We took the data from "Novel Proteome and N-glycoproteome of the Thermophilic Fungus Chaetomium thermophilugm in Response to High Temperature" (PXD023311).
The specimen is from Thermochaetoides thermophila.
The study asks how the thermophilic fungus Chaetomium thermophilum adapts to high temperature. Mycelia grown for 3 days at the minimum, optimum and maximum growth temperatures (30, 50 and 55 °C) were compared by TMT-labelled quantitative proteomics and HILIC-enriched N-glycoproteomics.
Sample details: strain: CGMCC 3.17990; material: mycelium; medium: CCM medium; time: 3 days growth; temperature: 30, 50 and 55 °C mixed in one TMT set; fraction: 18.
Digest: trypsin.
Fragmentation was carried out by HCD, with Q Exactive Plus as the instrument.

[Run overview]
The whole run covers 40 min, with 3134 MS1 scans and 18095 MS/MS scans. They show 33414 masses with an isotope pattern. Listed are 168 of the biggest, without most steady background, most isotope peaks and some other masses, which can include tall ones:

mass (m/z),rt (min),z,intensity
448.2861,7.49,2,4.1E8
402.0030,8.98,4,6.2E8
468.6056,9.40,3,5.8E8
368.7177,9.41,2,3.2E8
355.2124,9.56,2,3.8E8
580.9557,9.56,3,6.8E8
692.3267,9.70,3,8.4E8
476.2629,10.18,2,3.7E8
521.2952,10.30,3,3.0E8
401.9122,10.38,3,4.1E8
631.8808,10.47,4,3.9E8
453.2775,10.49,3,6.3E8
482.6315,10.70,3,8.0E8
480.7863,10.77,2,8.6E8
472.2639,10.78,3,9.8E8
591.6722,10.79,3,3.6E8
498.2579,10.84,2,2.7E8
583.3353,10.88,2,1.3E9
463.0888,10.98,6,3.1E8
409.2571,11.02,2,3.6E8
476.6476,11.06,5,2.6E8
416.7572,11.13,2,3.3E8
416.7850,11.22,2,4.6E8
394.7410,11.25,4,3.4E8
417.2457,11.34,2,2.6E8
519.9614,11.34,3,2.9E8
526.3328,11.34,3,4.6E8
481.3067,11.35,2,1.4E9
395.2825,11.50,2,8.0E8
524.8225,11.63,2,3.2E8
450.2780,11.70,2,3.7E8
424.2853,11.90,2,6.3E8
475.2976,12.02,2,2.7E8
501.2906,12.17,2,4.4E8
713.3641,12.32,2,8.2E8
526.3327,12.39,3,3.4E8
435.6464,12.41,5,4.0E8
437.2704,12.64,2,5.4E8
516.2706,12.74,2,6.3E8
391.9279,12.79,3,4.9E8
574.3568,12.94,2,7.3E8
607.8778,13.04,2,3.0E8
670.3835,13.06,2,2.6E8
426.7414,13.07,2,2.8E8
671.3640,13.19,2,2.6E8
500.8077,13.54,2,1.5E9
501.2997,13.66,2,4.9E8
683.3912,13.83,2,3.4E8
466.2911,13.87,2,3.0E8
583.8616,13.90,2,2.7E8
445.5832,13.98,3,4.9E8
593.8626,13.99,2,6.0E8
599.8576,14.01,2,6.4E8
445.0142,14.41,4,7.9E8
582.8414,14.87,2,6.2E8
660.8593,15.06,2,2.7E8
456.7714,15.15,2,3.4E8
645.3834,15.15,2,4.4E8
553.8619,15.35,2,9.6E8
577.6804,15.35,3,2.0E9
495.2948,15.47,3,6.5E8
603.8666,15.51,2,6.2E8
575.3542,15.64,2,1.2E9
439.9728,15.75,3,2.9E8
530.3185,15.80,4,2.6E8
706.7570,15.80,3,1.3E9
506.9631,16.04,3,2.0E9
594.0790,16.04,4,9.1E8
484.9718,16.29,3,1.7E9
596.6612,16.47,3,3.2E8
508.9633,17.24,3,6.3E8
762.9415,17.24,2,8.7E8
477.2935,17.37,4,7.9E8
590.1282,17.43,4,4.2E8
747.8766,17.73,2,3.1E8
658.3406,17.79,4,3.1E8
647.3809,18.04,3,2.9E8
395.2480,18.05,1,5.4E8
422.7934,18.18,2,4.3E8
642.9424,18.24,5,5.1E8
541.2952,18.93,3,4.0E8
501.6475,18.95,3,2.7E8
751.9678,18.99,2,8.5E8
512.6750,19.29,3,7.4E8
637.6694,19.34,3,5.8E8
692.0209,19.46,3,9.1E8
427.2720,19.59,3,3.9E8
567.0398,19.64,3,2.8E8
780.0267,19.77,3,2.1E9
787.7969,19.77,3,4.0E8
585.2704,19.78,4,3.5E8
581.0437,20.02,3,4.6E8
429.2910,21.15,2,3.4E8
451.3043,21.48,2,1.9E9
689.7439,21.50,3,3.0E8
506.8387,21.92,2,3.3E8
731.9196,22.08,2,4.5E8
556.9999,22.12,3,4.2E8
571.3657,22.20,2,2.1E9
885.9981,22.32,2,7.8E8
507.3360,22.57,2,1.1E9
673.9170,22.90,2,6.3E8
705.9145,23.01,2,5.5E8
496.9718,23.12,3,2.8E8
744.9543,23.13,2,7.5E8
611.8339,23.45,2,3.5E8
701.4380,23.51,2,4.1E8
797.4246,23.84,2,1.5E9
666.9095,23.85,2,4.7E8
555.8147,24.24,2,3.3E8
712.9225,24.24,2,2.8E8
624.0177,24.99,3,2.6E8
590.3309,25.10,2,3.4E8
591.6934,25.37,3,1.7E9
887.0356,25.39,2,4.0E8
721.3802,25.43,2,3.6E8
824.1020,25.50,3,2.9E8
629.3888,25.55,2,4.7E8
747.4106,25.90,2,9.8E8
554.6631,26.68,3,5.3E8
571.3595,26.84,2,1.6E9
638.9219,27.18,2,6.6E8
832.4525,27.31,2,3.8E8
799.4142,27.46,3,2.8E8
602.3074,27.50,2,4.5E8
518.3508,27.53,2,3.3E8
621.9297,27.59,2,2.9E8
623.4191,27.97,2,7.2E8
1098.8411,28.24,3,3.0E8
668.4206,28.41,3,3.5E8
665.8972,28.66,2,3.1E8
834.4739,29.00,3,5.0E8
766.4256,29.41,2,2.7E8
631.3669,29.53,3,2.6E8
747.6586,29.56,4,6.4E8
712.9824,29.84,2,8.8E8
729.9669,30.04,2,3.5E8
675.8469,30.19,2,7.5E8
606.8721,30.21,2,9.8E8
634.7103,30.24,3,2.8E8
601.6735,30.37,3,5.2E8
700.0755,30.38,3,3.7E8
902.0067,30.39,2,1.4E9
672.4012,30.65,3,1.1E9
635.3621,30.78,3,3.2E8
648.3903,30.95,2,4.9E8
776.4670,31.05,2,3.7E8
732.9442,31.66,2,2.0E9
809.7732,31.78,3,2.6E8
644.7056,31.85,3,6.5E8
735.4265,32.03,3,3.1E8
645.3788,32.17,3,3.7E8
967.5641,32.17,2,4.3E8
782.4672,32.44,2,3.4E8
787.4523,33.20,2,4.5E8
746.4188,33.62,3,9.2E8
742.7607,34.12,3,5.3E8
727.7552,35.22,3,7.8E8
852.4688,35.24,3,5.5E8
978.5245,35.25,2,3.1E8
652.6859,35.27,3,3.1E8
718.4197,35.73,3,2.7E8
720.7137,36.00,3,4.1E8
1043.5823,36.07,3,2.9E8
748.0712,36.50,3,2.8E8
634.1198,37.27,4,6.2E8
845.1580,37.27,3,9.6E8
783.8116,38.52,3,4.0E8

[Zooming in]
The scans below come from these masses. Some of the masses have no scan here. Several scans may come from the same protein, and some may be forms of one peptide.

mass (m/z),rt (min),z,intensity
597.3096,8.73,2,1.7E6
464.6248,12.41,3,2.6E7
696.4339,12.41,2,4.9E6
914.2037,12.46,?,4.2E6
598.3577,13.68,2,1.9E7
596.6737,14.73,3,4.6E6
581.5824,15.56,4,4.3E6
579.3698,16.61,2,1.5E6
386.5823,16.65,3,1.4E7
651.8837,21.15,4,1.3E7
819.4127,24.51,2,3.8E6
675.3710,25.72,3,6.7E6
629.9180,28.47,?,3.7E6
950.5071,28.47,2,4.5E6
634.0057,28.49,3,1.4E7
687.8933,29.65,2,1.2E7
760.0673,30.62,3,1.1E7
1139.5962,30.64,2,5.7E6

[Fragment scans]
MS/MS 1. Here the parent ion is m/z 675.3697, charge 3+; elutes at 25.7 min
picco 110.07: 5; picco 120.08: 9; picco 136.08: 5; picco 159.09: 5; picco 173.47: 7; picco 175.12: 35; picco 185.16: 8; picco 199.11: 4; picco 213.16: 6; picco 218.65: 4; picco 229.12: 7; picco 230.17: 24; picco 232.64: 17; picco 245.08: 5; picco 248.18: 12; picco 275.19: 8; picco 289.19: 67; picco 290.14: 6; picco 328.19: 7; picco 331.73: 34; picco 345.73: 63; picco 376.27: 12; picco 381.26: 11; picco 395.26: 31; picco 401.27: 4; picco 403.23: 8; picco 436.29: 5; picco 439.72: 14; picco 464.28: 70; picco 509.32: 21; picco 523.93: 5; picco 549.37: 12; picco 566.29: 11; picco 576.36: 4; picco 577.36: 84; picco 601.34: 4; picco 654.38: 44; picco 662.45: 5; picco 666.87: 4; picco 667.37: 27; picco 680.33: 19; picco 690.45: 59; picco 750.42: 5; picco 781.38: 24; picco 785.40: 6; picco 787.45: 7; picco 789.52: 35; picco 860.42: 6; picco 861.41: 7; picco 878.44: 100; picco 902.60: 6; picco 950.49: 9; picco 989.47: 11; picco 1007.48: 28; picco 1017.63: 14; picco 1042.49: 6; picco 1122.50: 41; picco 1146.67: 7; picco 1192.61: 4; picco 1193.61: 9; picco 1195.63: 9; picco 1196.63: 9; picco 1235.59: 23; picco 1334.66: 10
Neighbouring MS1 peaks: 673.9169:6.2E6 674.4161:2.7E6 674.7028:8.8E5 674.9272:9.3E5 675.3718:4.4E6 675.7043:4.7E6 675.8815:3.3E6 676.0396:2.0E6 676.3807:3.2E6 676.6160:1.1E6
Annotated peaks:
| m/z | ion |
|---|---|
| 175.12 | y1 +R |
| 290.14 | y2 +D |
| 403.23 | y3 +L |
| 566.29 | y4 +Y |
| 680.33 | y5 +N |
| 781.38 | y6 +T |
| 878.44 | y7 +P |
| 439.72 | y7^2+ |
| 1007.48 | y8 +E |
| 1122.50 | y9 +D |
| 1235.59 | y10 +L |
| 1334.66 | y11 +V |
| 464.28 | b2 +[TMT6plex]-PH |
| 232.64 | b2^2+ |
| 577.36 | b3 +L |
| 289.19 | b3^2+ |
| 690.45 | b4 +I |
| 345.73 | b4^2+ |
| 789.52 | b5 +V |
| 395.26 | b5^2+ |
| 902.60 | b6 +L |
| 1017.63 | b7 +D |
| 509.32 | b7^2+ |
| 1146.67 | b8 +E |
| 860.42 | y7-18 |
| 861.41 | y7-17 |
| 989.47 | y8-18 |
| 436.29 | a2 |
| 549.37 | a3 |
| 662.45 | a4 |
| 185.16 | internal-IV-28 |
| 199.11 | internal-PT |
| 213.16 | internal-IV |
| 229.12 | internal-LD |
| 245.08 | internal-DE |
| 328.19 | internal-VLD |
| 110.07 | Imm-H |
| 136.08 | Imm-Y |
| 230.17 | whole tag |
Suggested sequence: [TMT6plex]-PHLIVLDEPTNYLDR (99%)
Protein: Elongation factor 3 (CTHT_0030910, G0S468, Chaetomium thermophilum)

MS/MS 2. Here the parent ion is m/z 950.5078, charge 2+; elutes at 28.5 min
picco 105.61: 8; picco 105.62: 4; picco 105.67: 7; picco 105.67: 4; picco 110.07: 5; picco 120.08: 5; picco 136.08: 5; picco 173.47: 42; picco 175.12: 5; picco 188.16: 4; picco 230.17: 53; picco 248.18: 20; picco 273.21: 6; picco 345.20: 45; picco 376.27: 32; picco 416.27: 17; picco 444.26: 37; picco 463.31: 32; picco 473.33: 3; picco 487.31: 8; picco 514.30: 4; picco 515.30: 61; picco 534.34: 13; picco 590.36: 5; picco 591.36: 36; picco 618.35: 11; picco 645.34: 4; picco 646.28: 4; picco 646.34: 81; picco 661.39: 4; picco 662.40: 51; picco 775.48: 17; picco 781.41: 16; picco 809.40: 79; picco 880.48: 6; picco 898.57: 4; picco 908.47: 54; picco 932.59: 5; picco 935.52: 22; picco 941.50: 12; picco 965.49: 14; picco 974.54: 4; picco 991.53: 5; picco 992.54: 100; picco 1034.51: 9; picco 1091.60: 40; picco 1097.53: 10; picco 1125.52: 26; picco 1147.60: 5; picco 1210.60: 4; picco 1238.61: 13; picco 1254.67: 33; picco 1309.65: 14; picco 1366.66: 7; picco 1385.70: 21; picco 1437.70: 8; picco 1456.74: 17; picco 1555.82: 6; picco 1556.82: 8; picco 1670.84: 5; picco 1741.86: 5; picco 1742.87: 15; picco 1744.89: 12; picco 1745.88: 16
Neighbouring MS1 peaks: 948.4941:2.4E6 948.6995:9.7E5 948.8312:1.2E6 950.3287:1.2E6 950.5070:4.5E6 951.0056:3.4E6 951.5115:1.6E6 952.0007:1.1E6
Annotated peaks:
| m/z | ion |
|---|---|
| 376.27 | y1 +K[TMT6plex] |
| 463.31 | y2 +S |
| 534.34 | y3 +A |
| 591.36 | y4 +G |
| 662.40 | y5 +A |
| 775.48 | y6 +I |
| 935.52 | y7 +C[Carbamidomethyl] |
| 992.54 | y8 +G |
| 1091.60 | y9 +V |
| 1254.67 | y10 +Y |
| 1385.70 | y11 +M |
| 1456.74 | y12 +A |
| 1555.82 | y13 +V |
| 345.20 | b1 +[TMT6plex]-D |
| 444.26 | b2 +V |
| 515.30 | b3 +A |
| 646.34 | b4 +M |
| 809.40 | b5 +Y |
| 908.47 | b6 +V |
| 965.49 | b7 +G |
| 1125.52 | b8 +C[Carbamidomethyl] |
| 1238.61 | b9 +I |
| 1309.65 | b10 +A |
| 1366.66 | b11 +G |
| 1437.70 | b12 +A |
| 416.27 | a2 |
| 487.31 | a3 |
| 618.35 | a4 |
| 781.41 | a5 |
| 880.48 | a6 |
| 1097.53 | a8 |
| 941.50 | p-18^2+ |
| 136.08 | Imm-Y |
| 230.17 | whole tag |
| 1556.82 | y13 iso1 |
Suggested sequence: [TMT6plex]-DVAMYVGC[Carbamidomethyl]IAGASK[TMT6plex] (99%)
Protein: Arsenite methyltransferase (CTHT_0041800, G0SAC6, Chaetomium thermophilum)

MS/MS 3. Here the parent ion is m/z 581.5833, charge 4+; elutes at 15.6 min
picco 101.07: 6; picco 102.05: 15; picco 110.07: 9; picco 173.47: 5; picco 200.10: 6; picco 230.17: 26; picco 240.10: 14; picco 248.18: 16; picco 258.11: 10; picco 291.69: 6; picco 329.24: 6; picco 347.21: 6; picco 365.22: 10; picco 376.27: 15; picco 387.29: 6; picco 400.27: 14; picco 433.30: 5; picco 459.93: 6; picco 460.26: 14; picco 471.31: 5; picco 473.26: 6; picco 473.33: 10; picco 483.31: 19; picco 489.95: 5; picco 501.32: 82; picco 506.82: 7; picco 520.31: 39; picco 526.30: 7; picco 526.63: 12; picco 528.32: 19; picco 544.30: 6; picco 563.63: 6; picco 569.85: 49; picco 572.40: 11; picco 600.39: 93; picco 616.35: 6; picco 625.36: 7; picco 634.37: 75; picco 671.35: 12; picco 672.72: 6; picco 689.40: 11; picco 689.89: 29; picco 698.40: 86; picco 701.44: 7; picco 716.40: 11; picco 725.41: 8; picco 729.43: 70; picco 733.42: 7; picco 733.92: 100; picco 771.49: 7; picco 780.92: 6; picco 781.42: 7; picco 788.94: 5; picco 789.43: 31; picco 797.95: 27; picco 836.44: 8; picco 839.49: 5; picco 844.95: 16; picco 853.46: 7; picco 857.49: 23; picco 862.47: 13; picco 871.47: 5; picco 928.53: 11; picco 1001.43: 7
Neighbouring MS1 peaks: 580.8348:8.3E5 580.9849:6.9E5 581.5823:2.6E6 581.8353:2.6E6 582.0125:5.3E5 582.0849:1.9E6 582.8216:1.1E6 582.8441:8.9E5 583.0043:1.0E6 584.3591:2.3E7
Annotated peaks:
| m/z | ion |
|---|---|
| 376.27 | y1 +K[TMT6plex] |
| 520.31 | y6^2+ |
| 347.21 | y6^3+ |
| 569.85 | y7^2+ +V |
| 634.37 | y8^2+ +E |
| 698.40 | y9^2+ +Q |
| 733.92 | y10^2+ +A |
| 797.95 | y11^2+ +Q |
| 862.47 | y12^2+ +E |
| 329.24 | b1 +[TMT6plex]-V |
| 400.27 | b2 +A |
| 501.32 | b3 +T |
| 600.39 | b4 +V |
| 729.43 | b5 +E |
| 857.49 | b6 +Q |
| 928.53 | b7 +A |
| 625.36 | y8-18^2+ |
| 689.40 | y9-18^2+ |
| 689.89 | y9-17^2+ |
| 725.41 | y10-17^2+ |
| 788.94 | y11-18^2+ |
| 789.43 | y11-17^2+ |
| 853.46 | y12-18^2+ |
| 483.31 | b3-18 |
| 839.49 | b6-18 |
| 473.33 | a3 |
| 572.40 | a4 |
| 701.44 | a5 |
| 200.10 | internal-QA |
| 240.10 | internal-EQ-18 |
| 258.11 | internal-EQ |
| 101.07 | Imm-Q |
| 102.05 | Imm-E |
| 110.07 | Imm-H |
| 230.17 | whole tag |
Suggested sequence: [TMT6plex]-VATVEQAQEVH[Carbamidomethyl]EAIRK[TMT6plex] (60%) / [TMT6plex]-VATVEQAQEVHE[Carbamidomethyl]AIRK[TMT6plex] (15%)
Same sequence; the site is what is uncertain.
Protein: Triosephosphate isomerase (CTHT_0025650, G0S613, Chaetomium thermophilum), if the peptide is right

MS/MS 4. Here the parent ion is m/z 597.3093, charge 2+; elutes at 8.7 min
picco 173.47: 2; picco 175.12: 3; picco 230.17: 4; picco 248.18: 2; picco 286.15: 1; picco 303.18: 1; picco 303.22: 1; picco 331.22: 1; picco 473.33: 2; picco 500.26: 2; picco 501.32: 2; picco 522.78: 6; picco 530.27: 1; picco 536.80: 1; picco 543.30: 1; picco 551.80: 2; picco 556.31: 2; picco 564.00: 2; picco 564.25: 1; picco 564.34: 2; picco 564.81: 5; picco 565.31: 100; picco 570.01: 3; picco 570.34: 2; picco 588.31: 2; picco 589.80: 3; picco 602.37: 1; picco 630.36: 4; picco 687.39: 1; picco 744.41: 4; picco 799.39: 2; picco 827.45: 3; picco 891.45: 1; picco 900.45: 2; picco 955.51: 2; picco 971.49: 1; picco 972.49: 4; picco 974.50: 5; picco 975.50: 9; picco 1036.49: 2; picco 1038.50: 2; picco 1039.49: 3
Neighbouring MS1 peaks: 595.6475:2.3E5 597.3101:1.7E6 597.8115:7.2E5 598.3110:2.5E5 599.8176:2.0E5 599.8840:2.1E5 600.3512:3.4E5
Annotated peaks:
| m/z | ion |
|---|---|
| 175.12 | y1 +R |
| 303.18 | y2 +Q |
| 564.25 | y5 +GGM[Oxidation] |
| 331.22 | b1 +[TMT6plex]-T |
| 501.32 | b3 +GL |
| 630.36 | b4 +E |
| 687.39 | b5 +G |
| 744.41 | b6 +G |
| 891.45 | b7 +M[Oxidation] |
| 286.15 | y2-17 |
| 500.26 | y5-64 |
| 827.45 | b7-64 |
| 955.51 | b8-64 |
| 303.22 | a1 |
| 473.33 | a3 |
| 602.37 | a4 |
| 565.31 | p-64^2+ |
| 588.31 | p-18^2+ |
| 230.17 | whole tag |
Suggested sequence: [TMT6plex]-TGLEGGM[Oxidation]QR (90%)
Protein: Amine oxidase (CTHT_0016800, G0S2D0, Chaetomium thermophilum)

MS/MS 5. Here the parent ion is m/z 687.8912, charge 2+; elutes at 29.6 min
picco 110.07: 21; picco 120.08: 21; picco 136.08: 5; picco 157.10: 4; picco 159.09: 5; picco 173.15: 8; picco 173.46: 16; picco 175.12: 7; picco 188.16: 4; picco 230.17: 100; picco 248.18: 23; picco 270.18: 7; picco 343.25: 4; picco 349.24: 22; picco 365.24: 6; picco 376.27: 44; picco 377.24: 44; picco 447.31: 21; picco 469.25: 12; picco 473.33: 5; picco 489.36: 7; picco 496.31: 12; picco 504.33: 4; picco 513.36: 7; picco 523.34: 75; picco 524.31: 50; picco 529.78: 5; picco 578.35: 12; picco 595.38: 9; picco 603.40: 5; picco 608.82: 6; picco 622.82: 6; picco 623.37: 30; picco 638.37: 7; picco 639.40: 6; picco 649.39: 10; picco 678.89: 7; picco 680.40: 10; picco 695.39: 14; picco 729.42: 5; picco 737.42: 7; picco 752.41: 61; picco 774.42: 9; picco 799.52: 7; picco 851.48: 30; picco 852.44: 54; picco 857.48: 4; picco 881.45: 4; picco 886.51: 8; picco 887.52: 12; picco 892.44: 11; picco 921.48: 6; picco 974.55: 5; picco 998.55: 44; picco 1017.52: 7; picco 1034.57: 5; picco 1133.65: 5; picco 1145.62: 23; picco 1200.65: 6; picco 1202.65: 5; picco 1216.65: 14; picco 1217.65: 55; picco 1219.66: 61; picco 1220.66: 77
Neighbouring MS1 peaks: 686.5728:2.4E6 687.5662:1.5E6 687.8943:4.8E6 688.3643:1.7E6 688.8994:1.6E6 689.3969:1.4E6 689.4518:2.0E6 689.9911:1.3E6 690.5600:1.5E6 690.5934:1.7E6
Annotated peaks:
| m/z | ion |
|---|---|
| 376.27 | y1 +K[TMT6plex] |
| 523.34 | y2 +F |
| 638.37 | y3 +N[Deamidated] |
| 695.39 | y4 +G |
| 752.41 | y5 +G |
| 851.48 | y6 +V |
| 998.55 | y7 +F |
| 377.24 | b1 +[TMT6plex]-F |
| 524.31 | b2 +F |
| 623.37 | b3 +V |
| 680.40 | b4 +G |
| 737.42 | b5 +G |
| 852.44 | b6 +N[Deamidated] |
| 349.24 | a1 |
| 496.31 | a2 |
| 595.38 | a3 |
| 678.89 | p-18^2+ |
| 157.10 | internal-VG |
| 120.08 | Imm-F |
| 230.17 | whole tag |
Suggested sequence: [TMT6plex]-FFVGGN[Deamidated]FK[TMT6plex] (99%)
Protein: Triosephosphate isomerase (CTHT_0025650, G0S613, Chaetomium thermophilum)

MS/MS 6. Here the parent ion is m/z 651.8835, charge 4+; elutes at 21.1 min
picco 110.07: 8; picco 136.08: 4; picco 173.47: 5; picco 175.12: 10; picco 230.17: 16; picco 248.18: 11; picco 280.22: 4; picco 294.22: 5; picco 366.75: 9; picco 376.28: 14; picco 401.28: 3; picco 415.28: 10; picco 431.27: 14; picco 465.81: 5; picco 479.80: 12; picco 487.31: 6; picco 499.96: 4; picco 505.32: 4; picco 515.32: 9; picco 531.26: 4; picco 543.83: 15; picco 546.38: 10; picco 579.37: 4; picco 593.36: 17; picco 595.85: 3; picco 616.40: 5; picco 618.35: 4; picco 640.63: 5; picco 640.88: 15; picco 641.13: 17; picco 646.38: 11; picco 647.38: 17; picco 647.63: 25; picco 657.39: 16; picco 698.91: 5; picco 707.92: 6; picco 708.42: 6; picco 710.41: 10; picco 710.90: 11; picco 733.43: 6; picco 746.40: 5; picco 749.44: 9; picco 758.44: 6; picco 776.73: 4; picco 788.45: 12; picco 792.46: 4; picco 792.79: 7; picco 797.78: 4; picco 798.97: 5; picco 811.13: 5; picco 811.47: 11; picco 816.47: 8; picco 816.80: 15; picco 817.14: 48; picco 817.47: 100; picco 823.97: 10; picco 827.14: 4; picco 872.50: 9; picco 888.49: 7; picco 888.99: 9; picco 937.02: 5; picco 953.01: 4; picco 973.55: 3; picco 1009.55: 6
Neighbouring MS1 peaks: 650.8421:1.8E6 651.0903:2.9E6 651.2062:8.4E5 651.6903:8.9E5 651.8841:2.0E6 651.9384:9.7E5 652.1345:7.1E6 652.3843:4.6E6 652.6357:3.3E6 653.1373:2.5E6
Annotated peaks:
| m/z | ion |
|---|---|
| 175.12 | y1 +R |
| 366.75 | y4^2+ +VTK[TMT6plex] |
| 431.27 | y5^2+ +E |
| 595.85 | y8^2+ +TVE |
| 646.38 | y9^2+ +T |
| 710.41 | y10^2+ +Q |
| 788.45 | y12^2+ +GV |
| 823.97 | y13^2+ +A |
| 888.49 | y14^2+ +E |
| 953.01 | y15^2+ +E |
| 1009.55 | y16^2+ +L |
| 294.22 | b1^2+ +[TMT6plex]-K[TMT6plex] |
| 415.28 | b3^2+ +LE |
| 479.80 | b4^2+ +E |
| 515.32 | b5^2+ +A |
| 543.83 | b6^2+ +G |
| 593.36 | b7^2+ +V |
| 657.39 | b8^2+ +Q |
| 707.92 | b9^2+ +T |
| 758.44 | b10^2+ +T |
| 872.50 | b12^2+ +VE |
| 937.02 | b13^2+ +E |
| 616.40 | y3-17 |
| 973.55 | y6-17 |
| 698.91 | b9-18^2+ |
| 749.44 | b10-18^2+ |
| 798.97 | b11-18^2+ |
| 647.38 | p-18^4+ |
| 647.63 | p-17^4+ |
| 230.17 | whole tag |
| 708.42 | b9^2+ iso1 |
| 710.90 | y10^2+ iso1 |
| 888.99 | y14^2+ iso1 |
Suggested sequence: [TMT6plex]-K[TMT6plex]LEEAGVQTTVEEVTK[TMT6plex]R (99%)
Protein: Elongation factor 3 (CTHT_0030910, G0S468, Chaetomium thermophilum)

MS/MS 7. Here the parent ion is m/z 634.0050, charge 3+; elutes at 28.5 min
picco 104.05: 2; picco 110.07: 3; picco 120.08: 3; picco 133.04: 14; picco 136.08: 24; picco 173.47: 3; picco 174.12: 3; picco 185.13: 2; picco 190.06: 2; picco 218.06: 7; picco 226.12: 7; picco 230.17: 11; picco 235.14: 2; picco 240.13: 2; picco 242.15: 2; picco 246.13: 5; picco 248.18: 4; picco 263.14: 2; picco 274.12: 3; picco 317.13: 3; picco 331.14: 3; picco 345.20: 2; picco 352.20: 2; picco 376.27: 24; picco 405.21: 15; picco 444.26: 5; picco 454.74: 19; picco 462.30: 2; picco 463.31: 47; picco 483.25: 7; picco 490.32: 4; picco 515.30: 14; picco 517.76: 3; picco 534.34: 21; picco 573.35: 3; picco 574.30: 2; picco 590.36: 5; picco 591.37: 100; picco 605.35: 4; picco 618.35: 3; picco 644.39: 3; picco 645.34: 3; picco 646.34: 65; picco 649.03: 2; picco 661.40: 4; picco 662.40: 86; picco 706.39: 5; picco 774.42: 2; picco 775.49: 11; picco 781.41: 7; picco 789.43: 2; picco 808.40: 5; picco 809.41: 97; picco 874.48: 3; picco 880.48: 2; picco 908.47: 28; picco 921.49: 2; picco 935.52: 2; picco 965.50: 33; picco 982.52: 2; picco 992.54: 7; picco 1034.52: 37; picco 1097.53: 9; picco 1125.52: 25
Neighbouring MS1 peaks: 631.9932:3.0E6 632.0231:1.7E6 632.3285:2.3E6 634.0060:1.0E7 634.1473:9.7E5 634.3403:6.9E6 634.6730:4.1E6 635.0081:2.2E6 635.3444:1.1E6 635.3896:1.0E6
The same neutral mass as scan 2, in a different charge state and at about the same time. Shared peaks include that scan's y1, y2, y3, y4, y5, y6, y7 and y8.
Annotated peaks:
| m/z | ion |
|---|---|
| 376.27 | y1 +K[TMT6plex] |
| 463.31 | y2 +S |
| 534.34 | y3 +A |
| 591.37 | y4 +G |
| 662.40 | y5 +A |
| 775.49 | y6 +I |
| 935.52 | y7 +C[Carbamidomethyl] |
| 992.54 | y8 +G |
| 345.20 | b1 +[TMT6plex]-D |
| 444.26 | b2 +V |
| 515.30 | b3 +A |
| 646.34 | b4 +M |
| 809.41 | b5 +Y |
| 908.47 | b6 +V |
| 965.50 | b7 +G |
| 1125.52 | b8 +C[Carbamidomethyl] |
| 573.35 | y4-18 |
| 644.39 | y5-18 |
| 618.35 | a4 |
| 781.41 | a5 |
| 880.48 | a6 |
| 1097.53 | a8 |
| 185.13 | internal-IA |
| 190.06 | internal-GC[Carbamidomethyl]-28 |
| 218.06 | internal-GC[Carbamidomethyl] |
| 235.14 | internal-YV-28 |
| 242.15 | internal-IAG |
| 246.13 | internal-C[Carbamidomethyl]I-28 |
| 263.14 | internal-YV |
| 274.12 | internal-C[Carbamidomethyl]I |
| 317.13 | internal-VGC[Carbamidomethyl] |
| 331.14 | internal-GC[Carbamidomethyl]I |
| 104.05 | Imm-M |
| 133.04 | Imm-C(cam) |
| 136.08 | Imm-Y |
| 230.17 | whole tag |
Suggested sequence: [TMT6plex]-DVAMYVGC[Carbamidomethyl]IAGASK[TMT6plex] (99%)
Protein: Arsenite methyltransferase (CTHT_0041800, G0SAC6, Chaetomium thermophilum)

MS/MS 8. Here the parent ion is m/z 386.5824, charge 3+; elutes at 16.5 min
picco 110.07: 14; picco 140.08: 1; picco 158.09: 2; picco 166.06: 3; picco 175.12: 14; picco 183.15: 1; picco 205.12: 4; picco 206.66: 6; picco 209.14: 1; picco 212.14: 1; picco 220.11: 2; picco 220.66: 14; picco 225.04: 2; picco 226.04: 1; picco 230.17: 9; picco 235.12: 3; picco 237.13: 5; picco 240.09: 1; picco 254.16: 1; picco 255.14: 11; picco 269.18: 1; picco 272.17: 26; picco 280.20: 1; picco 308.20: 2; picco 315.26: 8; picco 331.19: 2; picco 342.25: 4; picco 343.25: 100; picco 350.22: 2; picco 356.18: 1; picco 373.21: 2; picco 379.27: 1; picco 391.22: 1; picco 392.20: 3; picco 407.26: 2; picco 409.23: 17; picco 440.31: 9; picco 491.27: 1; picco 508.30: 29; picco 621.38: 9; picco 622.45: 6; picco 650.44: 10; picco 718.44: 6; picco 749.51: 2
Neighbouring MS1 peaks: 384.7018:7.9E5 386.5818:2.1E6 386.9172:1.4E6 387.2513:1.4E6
Annotated peaks:
| m/z | ion |
|---|---|
| 175.12 | y1 +R |
| 272.17 | y2 +P |
| 409.23 | y3 +H |
| 205.12 | y3^2+ |
| 508.30 | y4 +V |
| 621.38 | y5 +I |
| 718.44 | y6 +P |
| 343.25 | b1 +[TMT6plex]-L |
| 440.31 | b2 +P |
| 650.44 | b4 +PI |
| 749.51 | b5 +V |
| 158.09 | y1-17 |
| 254.16 | y2-18 |
| 255.14 | y2-17 |
| 391.22 | y3-18 |
| 392.20 | y3-17 |
| 491.27 | y4-17 |
| 315.26 | a1 |
| 622.45 | a4 |
| 209.14 | internal-VH-28 |
| 235.12 | internal-HP |
| 237.13 | internal-VH |
| 308.20 | internal-PPI |
| 350.22 | internal-IVH |
| 407.26 | internal-PPIV |
| 110.07 | Imm-H |
| 230.17 | whole tag |
Suggested sequence: [TMT6plex]-LPPIVHPR (85%) / [TMT6plex]-LPPLVHPR (10%)
These differ only by I and L, which have the same mass.
Protein: Phospho-2-dehydro-3-deoxyheptonate aldolase (CTHT_0058840, G0SCY7, Chaetomium thermophilum)

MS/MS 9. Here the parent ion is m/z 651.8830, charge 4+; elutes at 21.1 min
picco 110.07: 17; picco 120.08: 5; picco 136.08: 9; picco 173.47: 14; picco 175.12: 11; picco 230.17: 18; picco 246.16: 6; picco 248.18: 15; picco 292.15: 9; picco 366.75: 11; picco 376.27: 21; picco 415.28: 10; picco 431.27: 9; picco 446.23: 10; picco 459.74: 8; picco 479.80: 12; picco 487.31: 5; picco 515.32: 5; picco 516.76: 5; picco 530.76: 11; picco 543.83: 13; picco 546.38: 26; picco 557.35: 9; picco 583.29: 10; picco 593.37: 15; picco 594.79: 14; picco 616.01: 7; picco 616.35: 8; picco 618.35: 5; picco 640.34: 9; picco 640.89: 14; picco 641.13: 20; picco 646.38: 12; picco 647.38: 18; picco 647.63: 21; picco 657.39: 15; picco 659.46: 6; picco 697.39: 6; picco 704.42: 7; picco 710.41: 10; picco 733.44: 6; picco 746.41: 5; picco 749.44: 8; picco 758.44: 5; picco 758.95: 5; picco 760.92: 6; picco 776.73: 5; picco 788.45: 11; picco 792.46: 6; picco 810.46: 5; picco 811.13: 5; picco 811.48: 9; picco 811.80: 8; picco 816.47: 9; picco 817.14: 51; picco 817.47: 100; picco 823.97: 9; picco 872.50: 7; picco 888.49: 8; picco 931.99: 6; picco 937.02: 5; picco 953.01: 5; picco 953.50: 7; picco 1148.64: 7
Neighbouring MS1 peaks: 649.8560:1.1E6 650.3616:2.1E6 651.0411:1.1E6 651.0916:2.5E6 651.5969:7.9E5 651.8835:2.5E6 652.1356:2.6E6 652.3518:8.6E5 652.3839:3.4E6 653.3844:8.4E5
The same precursor as scan 6 and at about the same time. The peaks in common include scan 6's y4^2+, y5^2+, y9^2+, y10^2+, y12^2+, y13^2+, y14^2+ and y15^2+.
Annotated peaks:
| m/z | ion |
|---|---|
| 175.12 | y1 +R |
| 366.75 | y4^2+ +VTK[TMT6plex] |
| 431.27 | y5^2+ +E |
| 646.38 | y9^2+ |
| 710.41 | y10^2+ +Q |
| 788.45 | y12^2+ +GV |
| 823.97 | y13^2+ +A |
| 888.49 | y14^2+ +E |
| 953.01 | y15^2+ +E |
| 415.28 | b3^2+ +[TMT6plex]-K[TMT6plex]LE |
| 479.80 | b4^2+ +E |
| 515.32 | b5^2+ +A |
| 543.83 | b6^2+ +G |
| 593.37 | b7^2+ +V |
| 657.39 | b8^2+ +Q |
| 758.44 | b10^2+ +TT |
| 872.50 | b12^2+ +VE |
| 937.02 | b13^2+ +E |
| 749.44 | b10-18^2+ |
| 647.38 | p-18^4+ |
| 647.63 | p-17^4+ |
| 230.17 | whole tag |
| 758.95 | b10^2+ iso1 |
| 953.50 | y15^2+ iso1 |
Suggested sequence: [TMT6plex]-K[TMT6plex]LEEAGVQTTVEEVTK[TMT6plex]R (99%)
Protein: Elongation factor 3 (CTHT_0030910, G0S468, Chaetomium thermophilum)

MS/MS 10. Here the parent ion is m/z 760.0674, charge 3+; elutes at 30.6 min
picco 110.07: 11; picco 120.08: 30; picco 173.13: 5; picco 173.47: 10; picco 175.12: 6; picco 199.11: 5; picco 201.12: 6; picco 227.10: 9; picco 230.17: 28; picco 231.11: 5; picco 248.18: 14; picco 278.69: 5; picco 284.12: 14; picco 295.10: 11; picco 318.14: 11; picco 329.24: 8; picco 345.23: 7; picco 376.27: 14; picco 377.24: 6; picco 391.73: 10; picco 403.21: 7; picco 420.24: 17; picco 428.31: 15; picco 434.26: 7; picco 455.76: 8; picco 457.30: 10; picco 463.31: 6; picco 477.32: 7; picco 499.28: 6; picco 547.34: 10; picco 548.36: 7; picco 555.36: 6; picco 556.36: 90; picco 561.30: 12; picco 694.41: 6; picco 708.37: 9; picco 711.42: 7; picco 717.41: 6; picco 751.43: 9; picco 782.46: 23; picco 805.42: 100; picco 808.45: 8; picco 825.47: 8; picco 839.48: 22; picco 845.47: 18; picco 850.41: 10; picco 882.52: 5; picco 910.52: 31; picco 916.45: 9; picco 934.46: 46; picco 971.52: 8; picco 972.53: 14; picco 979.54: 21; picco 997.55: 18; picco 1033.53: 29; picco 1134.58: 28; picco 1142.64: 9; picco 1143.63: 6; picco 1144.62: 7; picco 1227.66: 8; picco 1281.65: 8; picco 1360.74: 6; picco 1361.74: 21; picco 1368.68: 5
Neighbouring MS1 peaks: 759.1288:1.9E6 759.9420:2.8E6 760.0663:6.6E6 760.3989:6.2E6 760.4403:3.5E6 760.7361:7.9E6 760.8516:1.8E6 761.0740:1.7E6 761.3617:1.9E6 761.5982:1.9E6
Annotated peaks:
| m/z | ion |
|---|---|
| 175.12 | y1 +R |
| 345.23 | y3 +LG |
| 561.30 | y5 +SE |
| 708.37 | y6 +F |
| 805.42 | y7 +P |
| 403.21 | y7^2+ |
| 934.46 | y8 +E |
| 1033.53 | y9 +V |
| 1134.58 | y10 +T |
| 1281.65 | y11 +F |
| 1368.68 | y12 +S |
| 329.24 | b1 +[TMT6plex]-V |
| 428.31 | b2 +V |
| 556.36 | b3 +Q |
| 782.46 | b5 +PE |
| 839.48 | b6 +G |
| 910.52 | b7 +A |
| 997.55 | b8 +S |
| 1144.62 | b9 +F |
| 916.45 | y8-18 |
| 979.54 | b8-18 |
| 1227.66 | b10-18 |
| 882.52 | a7 |
| 173.13 | internal-TV-28 |
| 199.11 | internal-PE-28 |
| 201.12 | internal-TV |
| 227.10 | internal-PE |
| 284.12 | internal-PEG |
| 120.08 | Imm-F |
| 230.17 | whole tag |
Suggested sequence: [TMT6plex]-VVQPEGASFTVEPFSELGR (99%)
Protein: Amine oxidase (CTHT_0016800, G0S2D0, Chaetomium thermophilum)

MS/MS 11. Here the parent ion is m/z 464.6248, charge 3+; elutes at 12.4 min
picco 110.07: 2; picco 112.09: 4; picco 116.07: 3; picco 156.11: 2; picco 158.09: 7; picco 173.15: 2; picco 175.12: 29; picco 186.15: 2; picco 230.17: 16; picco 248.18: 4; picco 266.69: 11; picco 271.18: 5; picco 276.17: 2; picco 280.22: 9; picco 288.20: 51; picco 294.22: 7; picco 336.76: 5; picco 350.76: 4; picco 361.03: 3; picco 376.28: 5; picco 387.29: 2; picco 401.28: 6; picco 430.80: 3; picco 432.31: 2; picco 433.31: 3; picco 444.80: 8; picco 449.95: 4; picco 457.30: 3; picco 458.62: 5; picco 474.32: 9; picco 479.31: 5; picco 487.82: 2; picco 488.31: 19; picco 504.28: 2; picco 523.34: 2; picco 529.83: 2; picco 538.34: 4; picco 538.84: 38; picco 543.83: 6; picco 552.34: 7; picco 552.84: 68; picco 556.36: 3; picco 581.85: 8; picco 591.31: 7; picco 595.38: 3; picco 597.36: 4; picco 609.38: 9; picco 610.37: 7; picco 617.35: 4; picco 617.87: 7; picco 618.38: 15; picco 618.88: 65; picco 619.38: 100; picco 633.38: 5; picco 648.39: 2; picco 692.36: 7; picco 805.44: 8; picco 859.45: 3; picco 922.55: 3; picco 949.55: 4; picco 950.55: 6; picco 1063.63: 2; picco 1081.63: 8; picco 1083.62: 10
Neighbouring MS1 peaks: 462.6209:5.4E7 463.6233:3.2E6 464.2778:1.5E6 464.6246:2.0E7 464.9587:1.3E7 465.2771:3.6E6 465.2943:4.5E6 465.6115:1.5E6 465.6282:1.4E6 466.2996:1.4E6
Annotated peaks:
| m/z | ion |
|---|---|
| 175.12 | y1 +R |
| 288.20 | y2 +L |
| 504.28 | y4 +SE |
| 591.31 | y5 +S |
| 692.36 | y6 +T |
| 805.44 | y7 +L |
| 294.22 | b1^2+ +[TMT6plex]-K[TMT6plex] |
| 350.76 | b2^2+ +L |
| 401.28 | b3^2+ +T |
| 444.80 | b4^2+ +S |
| 488.31 | b5^2+ +S |
| 552.84 | b6^2+ +E |
| 609.38 | b7^2+ +L |
| 158.09 | y1-17 |
| 271.18 | y2-17 |
| 479.31 | b5-18^2+ |
| 543.83 | b6-18^2+ |
| 458.62 | p-18^3+ |
| 112.09 | Imm-R-17 |
| 230.17 | whole tag |
Suggested sequence: [TMT6plex]-K[TMT6plex]LTSSELR (99%)
Protein: Elongation factor 3 (CTHT_0030910, G0S468, Chaetomium thermophilum)

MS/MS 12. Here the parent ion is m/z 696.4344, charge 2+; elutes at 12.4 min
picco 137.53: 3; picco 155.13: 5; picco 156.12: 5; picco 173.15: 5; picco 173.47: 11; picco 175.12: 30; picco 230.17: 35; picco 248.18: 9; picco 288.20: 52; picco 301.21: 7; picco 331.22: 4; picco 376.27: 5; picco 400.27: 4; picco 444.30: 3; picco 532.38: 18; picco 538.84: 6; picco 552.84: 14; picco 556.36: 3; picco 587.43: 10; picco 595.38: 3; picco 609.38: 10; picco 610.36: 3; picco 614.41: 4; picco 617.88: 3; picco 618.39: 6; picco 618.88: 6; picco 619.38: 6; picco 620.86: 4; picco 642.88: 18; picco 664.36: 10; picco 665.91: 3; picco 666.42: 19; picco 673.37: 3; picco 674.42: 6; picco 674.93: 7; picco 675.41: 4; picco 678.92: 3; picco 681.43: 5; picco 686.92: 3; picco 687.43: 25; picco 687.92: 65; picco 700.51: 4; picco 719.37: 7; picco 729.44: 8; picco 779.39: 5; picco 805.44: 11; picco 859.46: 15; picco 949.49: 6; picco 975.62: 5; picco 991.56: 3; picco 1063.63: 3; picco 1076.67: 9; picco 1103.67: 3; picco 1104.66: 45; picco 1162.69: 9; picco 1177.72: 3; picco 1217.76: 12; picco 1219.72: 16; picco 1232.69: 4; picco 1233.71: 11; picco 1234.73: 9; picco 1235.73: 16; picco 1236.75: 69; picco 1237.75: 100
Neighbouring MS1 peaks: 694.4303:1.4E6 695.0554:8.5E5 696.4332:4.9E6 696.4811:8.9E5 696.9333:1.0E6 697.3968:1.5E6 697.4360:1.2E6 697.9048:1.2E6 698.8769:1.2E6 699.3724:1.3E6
Same neutral mass as scan 11, at another charge and at about the same time. Shared peaks include that scan's b6^2+, b7^2+, y1, y2 and y7.
Annotated peaks:
| m/z | ion |
|---|---|
| 175.12 | y1 +R |
| 288.20 | y2 +L |
| 805.44 | y7 |
| 587.43 | b1 +[TMT6plex]-K[TMT6plex] |
| 700.51 | b2 +L |
| 975.62 | b5 +TSS |
| 1104.66 | b6 +E |
| 552.84 | b6^2+ |
| 1217.76 | b7 +L |
| 609.38 | b7^2+ |
| 1076.67 | a6 |
| 687.43 | p-18^2+ |
| 687.92 | p-17^2+ |
| 230.17 | whole tag |
Suggested sequence: [TMT6plex]-K[TMT6plex]LTSSELR (95%)
Protein: Elongation factor 3 (CTHT_0030910, G0S468, Chaetomium thermophilum)

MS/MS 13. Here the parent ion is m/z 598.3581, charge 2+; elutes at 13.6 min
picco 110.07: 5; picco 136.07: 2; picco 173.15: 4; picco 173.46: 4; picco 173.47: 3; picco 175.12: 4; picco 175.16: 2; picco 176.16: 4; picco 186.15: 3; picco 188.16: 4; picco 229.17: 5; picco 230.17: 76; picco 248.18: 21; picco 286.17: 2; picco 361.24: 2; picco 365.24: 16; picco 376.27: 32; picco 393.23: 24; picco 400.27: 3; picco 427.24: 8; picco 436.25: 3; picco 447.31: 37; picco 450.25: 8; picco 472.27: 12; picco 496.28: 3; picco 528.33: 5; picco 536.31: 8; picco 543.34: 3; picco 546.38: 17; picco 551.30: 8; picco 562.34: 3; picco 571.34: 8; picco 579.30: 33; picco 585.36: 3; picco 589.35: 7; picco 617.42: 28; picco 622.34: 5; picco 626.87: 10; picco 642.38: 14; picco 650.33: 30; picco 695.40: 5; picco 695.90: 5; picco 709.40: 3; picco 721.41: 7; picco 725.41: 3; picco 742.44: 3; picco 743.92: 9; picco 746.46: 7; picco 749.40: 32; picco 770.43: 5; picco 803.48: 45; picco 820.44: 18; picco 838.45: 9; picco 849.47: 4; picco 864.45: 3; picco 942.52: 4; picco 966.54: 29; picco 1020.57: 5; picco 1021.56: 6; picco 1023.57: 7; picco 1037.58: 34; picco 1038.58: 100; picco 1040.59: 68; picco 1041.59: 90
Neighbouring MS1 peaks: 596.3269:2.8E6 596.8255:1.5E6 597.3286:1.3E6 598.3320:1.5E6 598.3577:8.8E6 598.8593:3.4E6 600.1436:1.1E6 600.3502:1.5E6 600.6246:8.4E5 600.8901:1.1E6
Annotated peaks:
| m/z | ion |
|---|---|
| 376.27 | y1 +K[TMT6plex] |
| 447.31 | y2 +A |
| 546.38 | y3 +V |
| 617.42 | y4 +A |
| 746.46 | y5 +E |
| 803.48 | y6 +G |
| 393.23 | b1 +[TMT6plex]-Y |
| 450.25 | b2 +G |
| 579.30 | b3 +E |
| 650.33 | b4 +A |
| 749.40 | b5 +V |
| 820.44 | b6 +A |
| 365.24 | a1 |
| 551.30 | a3 |
| 622.34 | a4 |
| 721.41 | a5 |
| 589.35 | p-18^2+ |
| 136.07 | Imm-Y |
| 230.17 | whole tag |
Suggested sequence: [TMT6plex]-YGEAVAK[TMT6plex] (99%)
Protein: Arsenite methyltransferase (CTHT_0041800, G0SAC6, Chaetomium thermophilum)
Further peaks fit a co-eluting peptide: [TMT6plex]-AVQGGQTAVVDC[Carbamidomethyl]K[TMT6plex] [z=3] - b2 400.27, b3 528.33, y2 536.31, b4 585.36, b5 642.38, b6 770.43, y5 849.47, b8 942.52, b9 1041.59

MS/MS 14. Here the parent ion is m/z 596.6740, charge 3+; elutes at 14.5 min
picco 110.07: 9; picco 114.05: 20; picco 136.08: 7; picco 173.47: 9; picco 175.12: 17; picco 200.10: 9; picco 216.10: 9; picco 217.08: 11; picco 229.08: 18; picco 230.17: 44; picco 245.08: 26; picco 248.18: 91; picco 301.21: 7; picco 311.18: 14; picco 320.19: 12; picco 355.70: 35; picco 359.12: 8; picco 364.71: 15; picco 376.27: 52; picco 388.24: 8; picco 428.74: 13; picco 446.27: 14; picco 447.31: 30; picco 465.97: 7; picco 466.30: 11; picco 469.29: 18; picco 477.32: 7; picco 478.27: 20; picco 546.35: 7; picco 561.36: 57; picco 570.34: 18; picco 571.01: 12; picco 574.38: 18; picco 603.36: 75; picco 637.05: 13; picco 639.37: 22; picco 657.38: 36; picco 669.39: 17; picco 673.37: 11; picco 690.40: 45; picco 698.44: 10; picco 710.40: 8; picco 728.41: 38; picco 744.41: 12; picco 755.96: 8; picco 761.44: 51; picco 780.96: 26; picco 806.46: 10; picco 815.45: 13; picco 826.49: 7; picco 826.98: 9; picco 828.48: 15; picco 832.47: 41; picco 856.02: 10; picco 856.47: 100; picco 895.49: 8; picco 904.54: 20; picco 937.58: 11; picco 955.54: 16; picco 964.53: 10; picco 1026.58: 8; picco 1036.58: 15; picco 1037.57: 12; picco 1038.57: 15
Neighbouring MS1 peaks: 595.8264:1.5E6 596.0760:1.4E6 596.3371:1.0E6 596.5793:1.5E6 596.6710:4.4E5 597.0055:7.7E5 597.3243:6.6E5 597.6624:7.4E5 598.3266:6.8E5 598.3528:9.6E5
Annotated peaks:
| m/z | ion |
|---|---|
| 376.27 | y1 +K[TMT6plex] |
| 447.31 | y2 +A |
| 561.36 | y3 +N |
| 690.40 | y4 +E |
| 761.44 | y5 +A |
| 832.47 | y6 +A |
| 469.29 | b3 +[TMT6plex]-PAA |
| 570.34 | b4 +T |
| 657.38 | b5 +S |
| 728.41 | b6 +A |
| 856.47 | b7 +Q |
| 955.54 | b8 +V |
| 1026.58 | b9 +A |
| 673.37 | y4-17 |
| 744.41 | y5-17 |
| 815.45 | y6-17 |
| 639.37 | b5-18 |
| 710.40 | b6-18 |
| 828.48 | a7 |
| 200.10 | internal-AQ |
| 230.17 | whole tag |
Suggested sequence: [TMT6plex]-PAATSAQVAAENAK[TMT6plex] selected as M+1 (99%)
Protein: Elongation factor 3 (CTHT_0030910, G0S468, Chaetomium thermophilum)

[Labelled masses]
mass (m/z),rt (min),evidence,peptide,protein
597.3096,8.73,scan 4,[TMT6plex]-TGLEGGM[Oxidation]QR,Amine oxidase (G0S2D0)
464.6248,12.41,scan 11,[TMT6plex]-K[TMT6plex]LTSSELR,Elongation factor 3 (G0S468)
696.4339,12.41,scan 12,[TMT6plex]-K[TMT6plex]LTSSELR,Elongation factor 3 (G0S468)
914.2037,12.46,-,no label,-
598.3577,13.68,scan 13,[TMT6plex]-YGEAVAK[TMT6plex],Arsenite methyltransferase (G0SAC6)
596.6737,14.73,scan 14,[TMT6plex]-PAATSAQVAAENAK[TMT6plex] selected as M+1,Elongation factor 3 (G0S468)
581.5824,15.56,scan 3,[TMT6plex]-VATVEQAQEVH[Carbamidomethyl]EAIRK[TMT6plex] (uncertain),"Triosephosphate isomerase (G0S613), if the peptide is right"
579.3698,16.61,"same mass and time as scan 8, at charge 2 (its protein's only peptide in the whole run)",[TMT6plex]-LPPIVHPR,Phospho-2-dehydro-3-deoxyheptonate aldolase (G0SCY7) (rests on one peptide)
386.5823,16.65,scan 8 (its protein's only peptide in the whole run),[TMT6plex]-LPPIVHPR,Phospho-2-dehydro-3-deoxyheptonate aldolase (G0SCY7) (rests on one peptide)
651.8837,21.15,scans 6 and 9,[TMT6plex]-K[TMT6plex]LEEAGVQTTVEEVTK[TMT6plex]R,Elongation factor 3 (G0S468)
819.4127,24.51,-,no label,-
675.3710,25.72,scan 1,[TMT6plex]-PHLIVLDEPTNYLDR,Elongation factor 3 (G0S468)
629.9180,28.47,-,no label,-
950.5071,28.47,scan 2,[TMT6plex]-DVAMYVGC[Carbamidomethyl]IAGASK[TMT6plex],Arsenite methyltransferase (G0SAC6)
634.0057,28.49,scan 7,[TMT6plex]-DVAMYVGC[Carbamidomethyl]IAGASK[TMT6plex],Arsenite methyltransferase (G0SAC6)
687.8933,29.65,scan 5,[TMT6plex]-FFVGGN[Deamidated]FK[TMT6plex],Triosephosphate isomerase (G0S613)
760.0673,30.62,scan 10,[TMT6plex]-VVQPEGASFTVEPFSELGR,Amine oxidase (G0S2D0)
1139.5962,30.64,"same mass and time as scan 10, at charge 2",[TMT6plex]-VVQPEGASFTVEPFSELGR,Amine oxidase (G0S2D0)

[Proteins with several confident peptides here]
- Scans 1, 6, 9, 11, 12 and 14: 4 peptides of Elongation factor 3 (CTHT_0030910, G0S468, Chaetomium thermophilum). These scans cover residues 2-15, 529-545, 934-948 and 1033-1040 of its 1062 residues.
- Scans 2, 7 and 13: 2 peptides of Arsenite methyltransferase (CTHT_0041800, G0SAC6, Chaetomium thermophilum). These scans cover residues 28-34 and 194-207 of its 352 residues.
- Scans 4 and 10: 2 peptides of Amine oxidase (CTHT_0016800, G0S2D0, Chaetomium thermophilum). These scans cover residues 265-283 and 693-701 of its 1164 residues.